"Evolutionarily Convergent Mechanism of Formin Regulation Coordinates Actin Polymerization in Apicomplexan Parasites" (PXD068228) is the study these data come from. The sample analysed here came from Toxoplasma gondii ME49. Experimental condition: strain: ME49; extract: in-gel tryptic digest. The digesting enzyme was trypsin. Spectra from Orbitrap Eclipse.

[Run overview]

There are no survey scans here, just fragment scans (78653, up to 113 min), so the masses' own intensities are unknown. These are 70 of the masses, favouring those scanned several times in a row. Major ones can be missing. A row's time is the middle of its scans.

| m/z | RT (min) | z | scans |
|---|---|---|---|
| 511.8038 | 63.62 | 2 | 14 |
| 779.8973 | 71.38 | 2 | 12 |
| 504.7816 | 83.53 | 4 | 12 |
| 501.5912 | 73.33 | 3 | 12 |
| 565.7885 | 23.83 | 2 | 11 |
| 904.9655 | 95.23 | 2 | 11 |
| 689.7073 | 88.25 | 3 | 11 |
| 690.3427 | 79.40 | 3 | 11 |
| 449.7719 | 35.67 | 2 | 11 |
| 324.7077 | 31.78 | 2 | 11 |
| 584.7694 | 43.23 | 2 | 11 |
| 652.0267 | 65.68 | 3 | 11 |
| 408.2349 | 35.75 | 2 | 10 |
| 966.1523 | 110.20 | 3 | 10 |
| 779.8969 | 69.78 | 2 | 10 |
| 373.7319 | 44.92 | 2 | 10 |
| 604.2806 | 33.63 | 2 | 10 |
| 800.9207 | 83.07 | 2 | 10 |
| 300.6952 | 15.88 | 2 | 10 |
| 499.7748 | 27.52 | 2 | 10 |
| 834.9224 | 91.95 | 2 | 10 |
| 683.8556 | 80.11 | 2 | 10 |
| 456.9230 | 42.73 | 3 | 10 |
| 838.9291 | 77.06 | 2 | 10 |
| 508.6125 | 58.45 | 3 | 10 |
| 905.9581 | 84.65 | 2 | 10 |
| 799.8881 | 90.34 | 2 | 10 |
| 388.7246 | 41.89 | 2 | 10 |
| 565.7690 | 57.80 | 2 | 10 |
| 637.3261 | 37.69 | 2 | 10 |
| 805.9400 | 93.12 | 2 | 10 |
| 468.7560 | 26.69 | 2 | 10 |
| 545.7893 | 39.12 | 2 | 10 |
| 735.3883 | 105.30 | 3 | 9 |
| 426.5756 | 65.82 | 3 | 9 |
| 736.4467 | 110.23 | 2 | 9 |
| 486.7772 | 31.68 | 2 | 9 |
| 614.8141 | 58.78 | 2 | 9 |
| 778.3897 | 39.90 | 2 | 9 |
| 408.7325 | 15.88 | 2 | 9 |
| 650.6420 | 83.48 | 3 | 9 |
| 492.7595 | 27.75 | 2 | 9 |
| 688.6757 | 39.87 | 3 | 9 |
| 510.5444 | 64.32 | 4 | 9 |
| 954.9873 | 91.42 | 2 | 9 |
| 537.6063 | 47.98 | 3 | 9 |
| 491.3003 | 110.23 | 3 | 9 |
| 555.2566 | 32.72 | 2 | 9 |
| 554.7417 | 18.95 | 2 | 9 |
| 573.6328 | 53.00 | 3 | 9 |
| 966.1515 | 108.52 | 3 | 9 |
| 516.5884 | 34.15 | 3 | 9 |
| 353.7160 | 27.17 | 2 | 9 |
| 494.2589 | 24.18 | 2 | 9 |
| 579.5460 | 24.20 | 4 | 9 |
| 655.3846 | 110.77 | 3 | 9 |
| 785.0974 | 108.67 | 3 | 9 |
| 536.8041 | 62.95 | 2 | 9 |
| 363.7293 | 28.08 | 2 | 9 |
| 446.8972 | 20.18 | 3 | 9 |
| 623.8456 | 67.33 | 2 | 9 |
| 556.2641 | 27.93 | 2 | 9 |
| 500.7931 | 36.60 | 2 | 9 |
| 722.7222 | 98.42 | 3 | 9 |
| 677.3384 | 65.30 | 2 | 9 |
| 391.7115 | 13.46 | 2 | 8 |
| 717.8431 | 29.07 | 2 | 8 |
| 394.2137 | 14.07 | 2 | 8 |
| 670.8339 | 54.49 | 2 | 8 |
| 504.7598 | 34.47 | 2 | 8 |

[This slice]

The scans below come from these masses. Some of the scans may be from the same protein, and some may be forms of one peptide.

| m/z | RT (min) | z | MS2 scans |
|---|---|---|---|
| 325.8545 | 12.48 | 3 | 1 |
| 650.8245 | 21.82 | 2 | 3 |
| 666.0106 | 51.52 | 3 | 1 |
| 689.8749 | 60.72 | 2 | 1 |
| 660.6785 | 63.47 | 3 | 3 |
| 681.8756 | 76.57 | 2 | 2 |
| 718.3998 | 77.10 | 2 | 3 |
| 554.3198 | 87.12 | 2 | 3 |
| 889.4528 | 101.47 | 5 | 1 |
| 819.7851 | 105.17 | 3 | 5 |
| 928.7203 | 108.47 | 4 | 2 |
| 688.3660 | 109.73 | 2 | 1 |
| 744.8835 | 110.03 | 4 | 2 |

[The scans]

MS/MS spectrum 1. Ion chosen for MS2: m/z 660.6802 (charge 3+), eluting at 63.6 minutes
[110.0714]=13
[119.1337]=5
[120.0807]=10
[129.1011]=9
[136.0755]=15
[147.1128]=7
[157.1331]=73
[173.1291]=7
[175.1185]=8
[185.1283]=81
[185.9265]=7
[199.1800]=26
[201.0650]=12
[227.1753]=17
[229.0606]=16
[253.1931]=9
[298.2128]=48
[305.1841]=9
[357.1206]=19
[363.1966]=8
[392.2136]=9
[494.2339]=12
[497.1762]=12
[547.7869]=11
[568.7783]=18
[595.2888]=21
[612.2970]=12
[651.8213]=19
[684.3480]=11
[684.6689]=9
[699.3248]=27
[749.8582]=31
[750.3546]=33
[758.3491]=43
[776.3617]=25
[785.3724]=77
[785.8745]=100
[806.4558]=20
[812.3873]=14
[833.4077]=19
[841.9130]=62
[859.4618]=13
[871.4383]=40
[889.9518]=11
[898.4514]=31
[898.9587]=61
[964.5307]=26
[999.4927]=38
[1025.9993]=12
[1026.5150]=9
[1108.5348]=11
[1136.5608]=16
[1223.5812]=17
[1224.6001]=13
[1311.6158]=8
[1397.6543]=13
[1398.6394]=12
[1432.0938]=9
Best match: AILLATSSSHQIYTMSTR
Confidence: secure
Fragment assignments: 175.1185 y1, 363.1966 y3, 494.2339 y4, 595.2888 y5, 758.3491 y6, 871.4383 y7, 999.4927 y8, 1136.5608 y9, 568.7783 y9++, 1223.5812 y10, 612.2970 y10++, 1397.6543 y12, 699.3248 y12++, 749.8582 y13++, 785.3724 y14++, 841.9130 y15++, 898.4514 y16++, 185.1283 b2, 298.2128 b3, 776.3617 y14-H2O++, 833.4077 y15-NH3++, 889.9518 y16-NH3++, 157.1331 a2, 199.1800 internal IL-CO, 227.1753 internal IL, 110.0714 imm. H, 136.0755 imm. Y, 750.3546 y13++ 13C, 785.8745 y14++ 13C, 898.9587 y16++ 13C

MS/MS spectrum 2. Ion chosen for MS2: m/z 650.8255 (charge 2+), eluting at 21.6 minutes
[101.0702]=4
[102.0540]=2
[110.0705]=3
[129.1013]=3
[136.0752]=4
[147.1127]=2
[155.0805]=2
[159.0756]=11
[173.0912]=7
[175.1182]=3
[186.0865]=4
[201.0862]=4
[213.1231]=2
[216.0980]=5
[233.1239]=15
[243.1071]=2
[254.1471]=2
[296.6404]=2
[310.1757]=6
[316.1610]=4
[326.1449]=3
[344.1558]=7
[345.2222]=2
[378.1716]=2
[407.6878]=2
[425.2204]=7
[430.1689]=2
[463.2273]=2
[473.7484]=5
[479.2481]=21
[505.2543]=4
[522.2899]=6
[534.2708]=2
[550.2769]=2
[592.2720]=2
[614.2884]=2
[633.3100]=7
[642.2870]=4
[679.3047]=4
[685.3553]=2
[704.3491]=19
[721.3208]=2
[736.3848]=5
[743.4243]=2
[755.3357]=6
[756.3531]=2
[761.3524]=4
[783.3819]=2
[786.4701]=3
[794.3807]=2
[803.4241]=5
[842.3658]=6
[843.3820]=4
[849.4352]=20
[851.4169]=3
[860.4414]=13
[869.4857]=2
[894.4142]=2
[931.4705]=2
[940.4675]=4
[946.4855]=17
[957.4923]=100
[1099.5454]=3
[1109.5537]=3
Best match: TGGQPGVAQC(+57.02)GLR
Confidence: secure
Fragment assignments: 175.1182 y1, 345.2222 y3, 505.2543 y4, 633.3100 y5, 704.3491 y6, 803.4241 y7, 860.4414 y8, 957.4923 y9, 479.2481 y9++, 159.0756 b2, 216.0980 b3, 344.1558 b4, 940.4675 y9-NH3, 326.1449 b4-H2O, 316.1610 a4, 155.0805 internal PG, 186.0865 internal GQ, 243.1071 internal GGQ, 254.1471 internal PGV, 101.0702 imm. Q

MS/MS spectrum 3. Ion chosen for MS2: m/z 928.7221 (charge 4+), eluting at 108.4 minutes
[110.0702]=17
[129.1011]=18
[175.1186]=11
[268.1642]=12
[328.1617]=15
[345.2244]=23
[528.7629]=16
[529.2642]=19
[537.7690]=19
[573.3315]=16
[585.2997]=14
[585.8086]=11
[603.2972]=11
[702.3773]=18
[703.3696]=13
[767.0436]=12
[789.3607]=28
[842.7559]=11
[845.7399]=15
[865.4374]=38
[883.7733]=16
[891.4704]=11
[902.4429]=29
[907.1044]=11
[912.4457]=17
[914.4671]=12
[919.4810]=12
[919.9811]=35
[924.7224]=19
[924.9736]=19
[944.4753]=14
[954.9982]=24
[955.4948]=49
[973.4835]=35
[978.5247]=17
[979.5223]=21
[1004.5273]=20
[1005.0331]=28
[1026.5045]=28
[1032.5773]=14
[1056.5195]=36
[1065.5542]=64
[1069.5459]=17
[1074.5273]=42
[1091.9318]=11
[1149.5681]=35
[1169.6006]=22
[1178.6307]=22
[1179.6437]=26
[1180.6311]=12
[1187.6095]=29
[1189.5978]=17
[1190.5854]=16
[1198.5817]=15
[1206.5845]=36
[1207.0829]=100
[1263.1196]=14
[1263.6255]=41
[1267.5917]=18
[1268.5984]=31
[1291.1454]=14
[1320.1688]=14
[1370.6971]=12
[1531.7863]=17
Best match: KAETETELATLIDC(+57.02)EVAGHLSQHLSLYELDVAR
Confidence: secure
Fragment assignments: 175.1186 y1, 345.2244 y3, 573.3315 y5, 702.3773 y6, 865.4374 y7, 978.5247 y8, 1065.5542 y9, 1178.6307 y10, 919.4810 y16++, 954.9982 y17++, 1004.5273 y18++, 1206.5845 y21++, 1263.1196 y22++, 789.3607 b7, 902.4429 b8, 973.4835 b9, 1074.5273 b10, 537.7690 b10++, 1187.6095 b11, 1267.5917 b23++, 1056.5195 b10-H2O, 528.7629 b10-H2O++, 1169.6006 b11-H2O, 585.2997 b11-H2O++, 110.0702 imm. H, 529.2642 b10-H2O++ 13C, 955.4948 y17++ 13C, 979.5223 y8 13C, 1005.0331 y18++ 13C, 1179.6437 y10 13C, 1207.0829 y21++ 13C, 1263.6255 y22++ 13C

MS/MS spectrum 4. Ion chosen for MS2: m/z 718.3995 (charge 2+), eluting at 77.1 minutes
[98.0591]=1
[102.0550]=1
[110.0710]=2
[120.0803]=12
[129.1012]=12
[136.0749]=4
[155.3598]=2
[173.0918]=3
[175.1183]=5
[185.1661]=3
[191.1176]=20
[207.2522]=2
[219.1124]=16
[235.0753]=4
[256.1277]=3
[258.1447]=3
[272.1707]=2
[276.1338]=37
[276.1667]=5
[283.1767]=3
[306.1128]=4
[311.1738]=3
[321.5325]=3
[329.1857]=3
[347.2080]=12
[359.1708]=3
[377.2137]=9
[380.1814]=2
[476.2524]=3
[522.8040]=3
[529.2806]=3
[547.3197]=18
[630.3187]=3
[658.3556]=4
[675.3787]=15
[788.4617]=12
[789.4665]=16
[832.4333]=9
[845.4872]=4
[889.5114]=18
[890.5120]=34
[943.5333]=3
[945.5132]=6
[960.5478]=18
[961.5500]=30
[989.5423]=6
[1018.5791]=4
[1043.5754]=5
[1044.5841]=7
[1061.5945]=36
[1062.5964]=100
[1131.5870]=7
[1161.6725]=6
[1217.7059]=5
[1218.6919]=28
Best match: AFGVTATLQGITTR
Confidence: secure
Fragment assignments: 175.1183 y1, 276.1667 y2, 377.2137 y3, 547.3197 y5, 675.3787 y6, 788.4617 y7, 889.5114 y8, 960.5478 y9, 1061.5945 y10, 219.1124 b2, 276.1338 b3, 476.2524 b5, 658.3556 y6-NH3, 1043.5754 y10-H2O, 529.2806 b6-H2O, 630.3187 b7-H2O, 191.1176 a2, 173.0918 internal TA, 258.1447 internal GVT, 120.0803 imm. F

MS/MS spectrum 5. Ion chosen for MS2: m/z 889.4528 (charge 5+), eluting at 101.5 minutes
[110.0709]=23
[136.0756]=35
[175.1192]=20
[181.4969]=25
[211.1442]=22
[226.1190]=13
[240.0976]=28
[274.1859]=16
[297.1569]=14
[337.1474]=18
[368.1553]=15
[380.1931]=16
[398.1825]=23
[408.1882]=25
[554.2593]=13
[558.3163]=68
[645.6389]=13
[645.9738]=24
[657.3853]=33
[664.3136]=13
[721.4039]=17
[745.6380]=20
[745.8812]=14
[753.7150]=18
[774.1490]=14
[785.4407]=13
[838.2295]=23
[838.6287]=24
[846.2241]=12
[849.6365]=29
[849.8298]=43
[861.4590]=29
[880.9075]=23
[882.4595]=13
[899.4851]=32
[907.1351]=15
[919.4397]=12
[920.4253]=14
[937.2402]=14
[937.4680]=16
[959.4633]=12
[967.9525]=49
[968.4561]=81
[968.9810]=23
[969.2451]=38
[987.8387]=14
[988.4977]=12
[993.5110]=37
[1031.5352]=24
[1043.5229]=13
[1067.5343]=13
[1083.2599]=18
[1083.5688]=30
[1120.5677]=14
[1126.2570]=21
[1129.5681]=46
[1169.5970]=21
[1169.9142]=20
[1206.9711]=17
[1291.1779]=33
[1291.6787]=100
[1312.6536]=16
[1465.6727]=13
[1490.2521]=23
Best match: EAGPAQQQQEEGVLPYHPLLPLLPHDC(+57.02)ISYYNQVFHVR
Confidence: probable
Fragment assignments: 175.1192 y1, 274.1859 y2, 558.3163 y4, 657.3853 y5, 785.4407 y6, 899.4851 y7, 1312.6536 y10, 919.4397 y14++, 967.9525 y15++, 645.6389 y15+++, 1129.5681 y18++, 1291.1779 y21++, 993.5110 y24+++, 1126.2570 y28+++, 554.2593 b6, 882.4595 y7-NH3, 1120.5677 y18-H2O++, 240.0976 b3-H2O, 337.1474 b4-H2O, 408.1882 b5-H2O, 664.3136 b7-H2O, 920.4253 b9-H2O, 211.1442 internal LP, 226.1190 internal AGP, 297.1569 internal PAQ, 398.1825 internal PYH, 721.4039 internal PYHPLL, 110.0709 imm. H, 136.0756 imm. Y, 645.9738 y15+++ 13C, 968.4561 y15++ 13C

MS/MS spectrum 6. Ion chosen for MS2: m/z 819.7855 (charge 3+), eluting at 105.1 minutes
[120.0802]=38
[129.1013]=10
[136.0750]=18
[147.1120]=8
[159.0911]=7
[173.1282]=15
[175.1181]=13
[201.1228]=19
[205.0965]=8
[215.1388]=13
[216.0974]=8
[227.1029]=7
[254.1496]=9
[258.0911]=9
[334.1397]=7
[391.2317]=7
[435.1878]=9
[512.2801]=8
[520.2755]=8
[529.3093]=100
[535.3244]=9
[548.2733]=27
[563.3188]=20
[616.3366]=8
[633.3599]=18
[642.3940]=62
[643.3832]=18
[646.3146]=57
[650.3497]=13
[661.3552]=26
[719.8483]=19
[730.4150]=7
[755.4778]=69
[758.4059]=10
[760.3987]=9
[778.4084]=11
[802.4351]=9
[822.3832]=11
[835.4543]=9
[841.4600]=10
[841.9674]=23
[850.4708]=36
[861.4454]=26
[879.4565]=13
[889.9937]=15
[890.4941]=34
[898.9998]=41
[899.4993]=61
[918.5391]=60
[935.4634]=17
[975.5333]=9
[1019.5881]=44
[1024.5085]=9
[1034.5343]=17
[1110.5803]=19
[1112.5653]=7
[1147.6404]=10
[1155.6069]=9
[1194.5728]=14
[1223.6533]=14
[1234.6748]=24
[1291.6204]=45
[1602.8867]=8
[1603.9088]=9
Best match: LTGFELPPPTGISQTYILPTGVR
Confidence: secure
Fragment assignments: 175.1181 y1, 529.3093 y5, 642.3940 y6, 755.4778 y7, 918.5391 y8, 1019.5881 y9, 1147.6404 y10, 1234.6748 y11, 1602.8867 y15, 850.4708 y16++, 898.9998 y17++, 215.1388 b2, 548.2733 b5, 661.3552 b6, 758.4059 b7, 1110.5803 b11, 1223.6533 b12, 512.2801 y5-NH3, 841.4600 y16-H2O++, 841.9674 y16-NH3++, 889.9937 y17-H2O++, 890.4941 y17-NH3++, 254.1496 b3-H2O, 520.2755 a5, 633.3599 a6, 730.4150 a7, 173.1282 internal IS-CO, 201.1228 internal IS, 205.0965 internal GF, 216.0974 internal SQ, 334.1397 internal GFE, 435.1878 internal TGFE, 563.3188 internal PPPTGI, 120.0802 imm. F, 136.0750 imm. Y, 899.4993 y17++ 13C

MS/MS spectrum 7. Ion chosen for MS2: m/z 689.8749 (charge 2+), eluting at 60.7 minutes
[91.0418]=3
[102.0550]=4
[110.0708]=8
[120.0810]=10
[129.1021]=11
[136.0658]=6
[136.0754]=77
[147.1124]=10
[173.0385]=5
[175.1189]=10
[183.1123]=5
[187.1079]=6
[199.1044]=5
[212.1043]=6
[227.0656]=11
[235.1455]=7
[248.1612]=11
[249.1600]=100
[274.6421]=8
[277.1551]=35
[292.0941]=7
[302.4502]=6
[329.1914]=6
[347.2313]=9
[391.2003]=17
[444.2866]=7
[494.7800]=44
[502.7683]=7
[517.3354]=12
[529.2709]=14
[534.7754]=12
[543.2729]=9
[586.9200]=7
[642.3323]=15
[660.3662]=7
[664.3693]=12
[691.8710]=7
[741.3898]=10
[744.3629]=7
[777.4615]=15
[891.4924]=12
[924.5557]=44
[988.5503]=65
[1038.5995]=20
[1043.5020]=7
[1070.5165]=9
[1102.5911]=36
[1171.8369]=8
Best match: YINPNLM(+15.99)AVVTK
Confidence: secure
Fragment assignments: 147.1124 y1, 248.1612 y2, 347.2313 y3, 517.3354 y5, 664.3693 y6, 777.4615 y7, 891.4924 y8, 988.5503 y9, 494.7800 y9++, 1102.5911 y10, 277.1551 b2, 391.2003 b3, 129.1021 y1-H2O, 924.5557 y9-CH4SO, 1038.5995 y10-CH4SO, 249.1600 a2, 212.1043 internal NP, 642.3323 internal PNLM(+15.99)AV, 136.0754 imm. Y

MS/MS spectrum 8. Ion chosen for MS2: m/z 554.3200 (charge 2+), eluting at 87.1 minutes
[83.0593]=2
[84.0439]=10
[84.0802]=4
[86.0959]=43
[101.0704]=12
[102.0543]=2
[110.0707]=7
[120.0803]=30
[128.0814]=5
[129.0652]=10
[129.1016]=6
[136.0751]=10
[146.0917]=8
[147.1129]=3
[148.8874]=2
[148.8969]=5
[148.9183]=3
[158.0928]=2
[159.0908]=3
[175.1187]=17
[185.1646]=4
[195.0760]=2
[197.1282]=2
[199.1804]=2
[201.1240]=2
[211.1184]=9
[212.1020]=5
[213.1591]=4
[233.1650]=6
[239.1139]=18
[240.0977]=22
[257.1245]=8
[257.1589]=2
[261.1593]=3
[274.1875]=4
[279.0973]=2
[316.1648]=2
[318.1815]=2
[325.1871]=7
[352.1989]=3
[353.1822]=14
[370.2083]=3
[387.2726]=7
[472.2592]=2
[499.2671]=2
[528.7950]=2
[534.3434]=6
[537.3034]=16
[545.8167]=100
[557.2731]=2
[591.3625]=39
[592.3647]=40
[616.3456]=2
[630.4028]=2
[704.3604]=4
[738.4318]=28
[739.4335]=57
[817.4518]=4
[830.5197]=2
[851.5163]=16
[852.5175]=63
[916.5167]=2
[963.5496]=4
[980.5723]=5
Best match: QQLFGFLVR
Confidence: secure
Fragment assignments: 175.1187 y1, 274.1875 y2, 387.2726 y3, 534.3434 y4, 591.3625 y5, 738.4318 y6, 851.5163 y7, 257.1245 b2, 370.2083 b3, 158.0928 y1-NH3, 257.1589 y2-NH3, 239.1139 b2-H2O, 240.0977 b2-NH3, 352.1989 b3-H2O, 353.1822 b3-NH3, 499.2671 b4-H2O, 557.2731 b5-NH3, 101.0704 a1, 185.1646 internal LV-CO, 213.1591 internal LV, 233.1650 internal LF-CO, 261.1593 internal LF, 318.1815 internal LFG, 84.0439 imm. Q-NH3, 86.0959 imm. L/I, 120.0803 imm. F

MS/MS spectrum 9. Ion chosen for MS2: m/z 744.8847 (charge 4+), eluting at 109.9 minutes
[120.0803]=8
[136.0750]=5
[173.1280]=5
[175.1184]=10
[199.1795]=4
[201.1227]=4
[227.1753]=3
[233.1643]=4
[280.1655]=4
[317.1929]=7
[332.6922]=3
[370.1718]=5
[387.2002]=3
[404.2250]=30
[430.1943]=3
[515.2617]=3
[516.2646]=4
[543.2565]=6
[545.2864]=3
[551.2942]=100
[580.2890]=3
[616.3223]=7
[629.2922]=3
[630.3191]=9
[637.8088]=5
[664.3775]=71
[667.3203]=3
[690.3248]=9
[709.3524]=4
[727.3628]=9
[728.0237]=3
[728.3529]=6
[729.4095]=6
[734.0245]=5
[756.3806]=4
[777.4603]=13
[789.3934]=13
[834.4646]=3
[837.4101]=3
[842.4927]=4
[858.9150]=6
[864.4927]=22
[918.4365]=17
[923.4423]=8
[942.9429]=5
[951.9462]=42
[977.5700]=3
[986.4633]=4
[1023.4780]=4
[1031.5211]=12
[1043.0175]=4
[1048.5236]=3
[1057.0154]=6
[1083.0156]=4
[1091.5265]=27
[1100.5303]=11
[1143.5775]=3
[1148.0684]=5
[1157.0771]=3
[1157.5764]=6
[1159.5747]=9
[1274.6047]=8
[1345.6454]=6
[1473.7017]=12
Best match: YELHFVELQDAQKDEGPLSIIFSAAR
Confidence: secure
Fragment assignments: 175.1184 y1, 317.1929 y3, 404.2250 y4, 551.2942 y5, 664.3775 y6, 332.6922 y6++, 777.4603 y7, 864.4927 y8, 977.5700 y9, 543.2565 b4, 690.3248 b5, 789.3934 b6, 918.4365 b7, 1031.5211 b8, 516.2646 b8++, 1159.5747 b9, 580.2890 b9++, 1274.6047 b10, 637.8088 b10++, 1345.6454 b11, 1473.7017 b12, 858.9150 b14++, 923.4423 b15++, 951.9462 b16++, 667.3203 b17+++, 1057.0154 b18++, 1100.5303 b19++, 734.0245 b19+++, 1157.0771 b20++, 387.2002 y4-NH3, 629.2922 b10-NH3++, 728.3529 b12-H2O++, 942.9429 b16-H2O++, 1091.5265 b19-H2O++, 1148.0684 b20-H2O++, 515.2617 a4, 173.1280 internal LS-CO, 199.1795 internal II-CO, 201.1227 internal LS, 227.1753 internal II, 430.1943 internal KDEG, 120.0803 imm. F, 136.0750 imm. Y, 1157.5764 b20++ 13C

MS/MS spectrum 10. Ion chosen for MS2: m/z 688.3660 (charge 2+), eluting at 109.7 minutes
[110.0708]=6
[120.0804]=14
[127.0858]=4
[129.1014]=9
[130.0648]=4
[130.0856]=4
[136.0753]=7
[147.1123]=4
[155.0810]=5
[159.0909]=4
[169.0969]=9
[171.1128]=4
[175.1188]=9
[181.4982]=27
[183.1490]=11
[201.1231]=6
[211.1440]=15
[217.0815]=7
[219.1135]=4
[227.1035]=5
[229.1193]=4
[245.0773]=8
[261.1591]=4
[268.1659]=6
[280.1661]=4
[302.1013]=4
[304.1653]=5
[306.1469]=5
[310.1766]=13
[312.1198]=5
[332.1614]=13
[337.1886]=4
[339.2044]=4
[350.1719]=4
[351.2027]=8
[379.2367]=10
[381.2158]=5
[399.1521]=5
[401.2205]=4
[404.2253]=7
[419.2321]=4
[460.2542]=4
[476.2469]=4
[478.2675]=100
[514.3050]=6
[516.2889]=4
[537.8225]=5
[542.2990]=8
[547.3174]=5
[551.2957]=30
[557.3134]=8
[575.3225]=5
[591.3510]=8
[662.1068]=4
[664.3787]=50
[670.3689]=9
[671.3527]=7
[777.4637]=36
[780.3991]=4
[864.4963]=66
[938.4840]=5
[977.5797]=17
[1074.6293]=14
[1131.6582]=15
Against scan 9, this peptide measures about 1600.79 Da lighter. Shared peaks include scan 9's y1, y4, y5, y6, y7, y8 and y9.
Best match: DEGPLSIIFSAAR
Confidence: secure
Fragment assignments: 175.1188 y1, 404.2253 y4, 551.2957 y5, 664.3787 y6, 777.4637 y7, 864.4963 y8, 977.5797 y9, 1074.6293 y10, 537.8225 y10++, 1131.6582 y11, 245.0773 b2, 302.1013 b3, 399.1521 b4, 217.0815 a2, 127.0858 internal GP-CO, 155.0810 internal GP, 183.1490 internal PL-CO, 201.1231 internal LS, 211.1440 internal PL, 261.1591 internal IF, 268.1659 internal GPL, 306.1469 internal FSA, 419.2321 internal IFSA, 120.0804 imm. F

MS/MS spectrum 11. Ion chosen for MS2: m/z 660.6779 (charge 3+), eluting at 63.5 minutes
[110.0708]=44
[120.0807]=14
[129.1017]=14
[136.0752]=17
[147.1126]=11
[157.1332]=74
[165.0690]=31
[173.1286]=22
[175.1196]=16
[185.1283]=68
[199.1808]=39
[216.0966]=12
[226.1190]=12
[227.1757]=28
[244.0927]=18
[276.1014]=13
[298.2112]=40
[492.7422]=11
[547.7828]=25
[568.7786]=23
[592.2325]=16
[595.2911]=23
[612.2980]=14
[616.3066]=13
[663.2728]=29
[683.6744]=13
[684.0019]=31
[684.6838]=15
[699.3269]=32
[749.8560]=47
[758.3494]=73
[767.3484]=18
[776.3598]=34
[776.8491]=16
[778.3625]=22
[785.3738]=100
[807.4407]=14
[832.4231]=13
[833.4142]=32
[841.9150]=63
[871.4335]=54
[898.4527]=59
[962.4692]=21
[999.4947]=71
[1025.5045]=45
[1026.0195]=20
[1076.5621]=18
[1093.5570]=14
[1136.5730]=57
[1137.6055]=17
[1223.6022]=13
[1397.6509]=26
The same precursor as scan 1 and at about the same time. Shared peaks include scan 1's y10, y10++, y12, y12++, y13++, y14++, y15++ and y16++.
Best match: AILLATSSSHQIYTMSTR
Confidence: secure
Fragment assignments: 175.1196 y1, 595.2911 y5, 758.3494 y6, 871.4335 y7, 999.4947 y8, 1136.5730 y9, 568.7786 y9++, 1223.6022 y10, 612.2980 y10++, 1397.6509 y12, 699.3269 y12++, 749.8560 y13++, 785.3738 y14++, 841.9150 y15++, 898.4527 y16++, 185.1283 b2, 298.2112 b3, 776.3598 y14-H2O++, 776.8491 y14-NH3++, 833.4142 y15-NH3++, 157.1332 a2, 199.1808 internal IL-CO, 227.1757 internal IL, 110.0708 imm. H, 136.0752 imm. Y

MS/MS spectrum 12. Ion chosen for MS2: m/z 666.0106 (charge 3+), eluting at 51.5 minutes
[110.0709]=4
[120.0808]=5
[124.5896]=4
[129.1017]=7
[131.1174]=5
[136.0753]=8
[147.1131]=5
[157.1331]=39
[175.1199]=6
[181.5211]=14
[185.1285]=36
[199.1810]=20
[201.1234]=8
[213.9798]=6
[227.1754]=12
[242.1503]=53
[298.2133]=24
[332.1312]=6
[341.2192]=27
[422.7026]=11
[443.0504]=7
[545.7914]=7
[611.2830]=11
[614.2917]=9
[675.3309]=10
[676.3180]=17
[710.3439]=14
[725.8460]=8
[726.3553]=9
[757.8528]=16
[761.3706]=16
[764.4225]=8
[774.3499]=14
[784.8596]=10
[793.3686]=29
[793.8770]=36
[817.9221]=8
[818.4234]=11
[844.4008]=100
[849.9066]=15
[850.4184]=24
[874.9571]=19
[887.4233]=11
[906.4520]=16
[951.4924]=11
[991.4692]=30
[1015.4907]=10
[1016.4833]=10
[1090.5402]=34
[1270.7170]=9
Against scan 1, this peptide measures about 15.99 Da heavier. The peaks in common include scan 1's b2, b3 and y1. Moved by the same mass, divided by the ion's charge: scan 1's y5 to 611.2830, y6 to 774.3499, y7 to 887.4233, y8 to 1015.4907, y13++ to 757.8528.
Best match: AILLATSSSHQIYTM(+15.99)STR
Confidence: secure
Fragment assignments: 175.1199 y1, 611.2830 y5, 774.3499 y6, 887.4233 y7, 1015.4907 y8, 757.8528 y13++, 793.3686 y14++, 849.9066 y15++, 906.4520 y16++, 185.1285 b2, 298.2133 b3, 710.3439 y6-CH4SO, 951.4924 y8-CH4SO, 725.8460 y13-CH4SO++, 761.3706 y14-CH4SO++, 784.8596 y14-NH3++, 157.1331 a2, 110.0709 imm. H, 136.0753 imm. Y, 793.8770 y14++ 13C

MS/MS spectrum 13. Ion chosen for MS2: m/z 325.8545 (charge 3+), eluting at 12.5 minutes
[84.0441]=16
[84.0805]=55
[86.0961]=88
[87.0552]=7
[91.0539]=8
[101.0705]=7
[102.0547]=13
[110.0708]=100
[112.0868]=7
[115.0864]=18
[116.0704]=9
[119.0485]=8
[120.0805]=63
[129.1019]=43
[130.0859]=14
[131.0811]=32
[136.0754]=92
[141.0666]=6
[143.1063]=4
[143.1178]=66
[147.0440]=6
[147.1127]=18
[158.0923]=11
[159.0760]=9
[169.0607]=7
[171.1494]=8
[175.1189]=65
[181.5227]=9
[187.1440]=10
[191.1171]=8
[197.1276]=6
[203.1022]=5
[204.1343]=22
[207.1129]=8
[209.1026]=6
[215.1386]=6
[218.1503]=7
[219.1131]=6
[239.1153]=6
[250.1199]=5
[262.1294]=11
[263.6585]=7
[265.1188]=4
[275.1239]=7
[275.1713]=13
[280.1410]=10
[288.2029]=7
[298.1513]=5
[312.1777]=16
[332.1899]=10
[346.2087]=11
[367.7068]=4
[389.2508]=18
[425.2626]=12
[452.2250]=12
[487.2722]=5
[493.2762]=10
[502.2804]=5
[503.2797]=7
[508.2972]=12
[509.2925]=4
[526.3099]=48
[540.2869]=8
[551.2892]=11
Best match: GIAAHHTLR
Confidence: secure
Fragment assignments: 175.1189 y1, 288.2029 y2, 389.2508 y3, 526.3099 y4, 263.6585 y4++, 332.1899 y5++, 367.7068 y6++, 158.0923 y1-NH3, 508.2972 y4-H2O, 143.1178 a2, 280.1410 internal AAH, 86.0961 imm. L/I, 110.0708 imm. H, 112.0868 imm. R-NH3

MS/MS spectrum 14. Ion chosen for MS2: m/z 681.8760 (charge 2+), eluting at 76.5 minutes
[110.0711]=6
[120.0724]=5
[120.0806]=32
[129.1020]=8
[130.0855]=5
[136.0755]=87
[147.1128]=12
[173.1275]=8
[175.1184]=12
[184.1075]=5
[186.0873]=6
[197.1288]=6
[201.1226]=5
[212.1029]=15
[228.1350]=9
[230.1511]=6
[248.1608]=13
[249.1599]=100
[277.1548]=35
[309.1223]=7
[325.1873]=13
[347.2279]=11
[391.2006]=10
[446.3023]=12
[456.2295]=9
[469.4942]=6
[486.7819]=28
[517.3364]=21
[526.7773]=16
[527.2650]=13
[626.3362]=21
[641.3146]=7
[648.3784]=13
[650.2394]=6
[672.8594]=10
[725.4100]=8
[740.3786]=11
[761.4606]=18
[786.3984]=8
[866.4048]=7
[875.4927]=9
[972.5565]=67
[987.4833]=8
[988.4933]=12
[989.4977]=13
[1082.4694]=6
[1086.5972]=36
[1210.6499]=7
Compared with scan 7, this peptide measures about 16.00 Da lighter. The peaks in common include scan 7's b2, b3, y1, y2, y3 and y5. Moved by the same mass, divided by the ion's charge: that scan's y6 to 648.3784, y7 to 761.4606, y8 to 875.4927, y9 to 972.5565, y9++ to 486.7819.
Best match: YINPNLMAVVTK
Confidence: secure
Fragment assignments: 147.1128 y1, 248.1608 y2, 347.2279 y3, 446.3023 y4, 517.3364 y5, 648.3784 y6, 761.4606 y7, 875.4927 y8, 972.5565 y9, 486.7819 y9++, 1086.5972 y10, 277.1548 b2, 391.2006 b3, 129.1020 y1-H2O, 130.0855 y1-NH3, 230.1511 y2-H2O, 249.1599 a2, 173.1275 internal VT-CO, 184.1075 internal NP-CO, 201.1226 internal VT, 212.1029 internal NP, 228.1350 internal IN, 325.1873 internal INP, 456.2295 internal PNLM, 527.2650 internal PNLMA, 626.3362 internal PNLMAV, 136.0755 imm. Y

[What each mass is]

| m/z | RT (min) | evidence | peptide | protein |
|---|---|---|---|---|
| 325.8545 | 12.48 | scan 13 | GIAAHHTLR | ER membrane protein complex subunit 1 (S8F8Q7) |
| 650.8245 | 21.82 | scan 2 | TGGQPGVAQC(+57.02)GLR | ER membrane protein complex subunit 1 (S8F8Q7) |
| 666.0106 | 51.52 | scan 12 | AILLATSSSHQIYTM(+15.99)STR | ER membrane protein complex subunit 1 (S8F8Q7) |
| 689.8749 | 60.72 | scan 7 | YINPNLM(+15.99)AVVTK | ER membrane protein complex subunit 1 (S8F8Q7) |
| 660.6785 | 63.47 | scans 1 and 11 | AILLATSSSHQIYTMSTR | ER membrane protein complex subunit 1 (S8F8Q7) |
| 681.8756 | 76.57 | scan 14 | YINPNLMAVVTK | ER membrane protein complex subunit 1 (S8F8Q7) |
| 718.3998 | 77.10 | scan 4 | AFGVTATLQGITTR | ER membrane protein complex subunit 1 (S8F8Q7) |
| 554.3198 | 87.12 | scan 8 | QQLFGFLVR | ER membrane protein complex subunit 1 (S8F8Q7) |
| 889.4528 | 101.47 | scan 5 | EAGPAQQQQEEGVLPYHPLLPLLPHDC(+57.02)ISYYNQVFHVR | ER membrane protein complex subunit 1 (S8F8Q7) |
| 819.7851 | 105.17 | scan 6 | LTGFELPPPTGISQTYILPTGVR | ER membrane protein complex subunit 1 (S8F8Q7) |
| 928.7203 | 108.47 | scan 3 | KAETETELATLIDC(+57.02)EVAGHLSQHLSLYELDVAR | ER membrane protein complex subunit 1 (S8F8Q7) |
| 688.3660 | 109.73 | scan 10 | DEGPLSIIFSAAR | ER membrane protein complex subunit 1 (S8F8Q7) |
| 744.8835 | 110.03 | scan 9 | YELHFVELQDAQKDEGPLSIIFSAAR | ER membrane protein complex subunit 1 (S8F8Q7) |

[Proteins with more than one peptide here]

- Scans 1, 2, 3, 4, 5, 6, 7, 8, 9, 10, 11, 12, 13 and 14: 11 peptides of ER membrane protein complex subunit 1 (TGME49_205740, S8F8Q7). These scans cover residues 916-957, 963-975, 1019-1030, 1092-1117, 1123-1177 and 1196-1242 of its 1306 residues.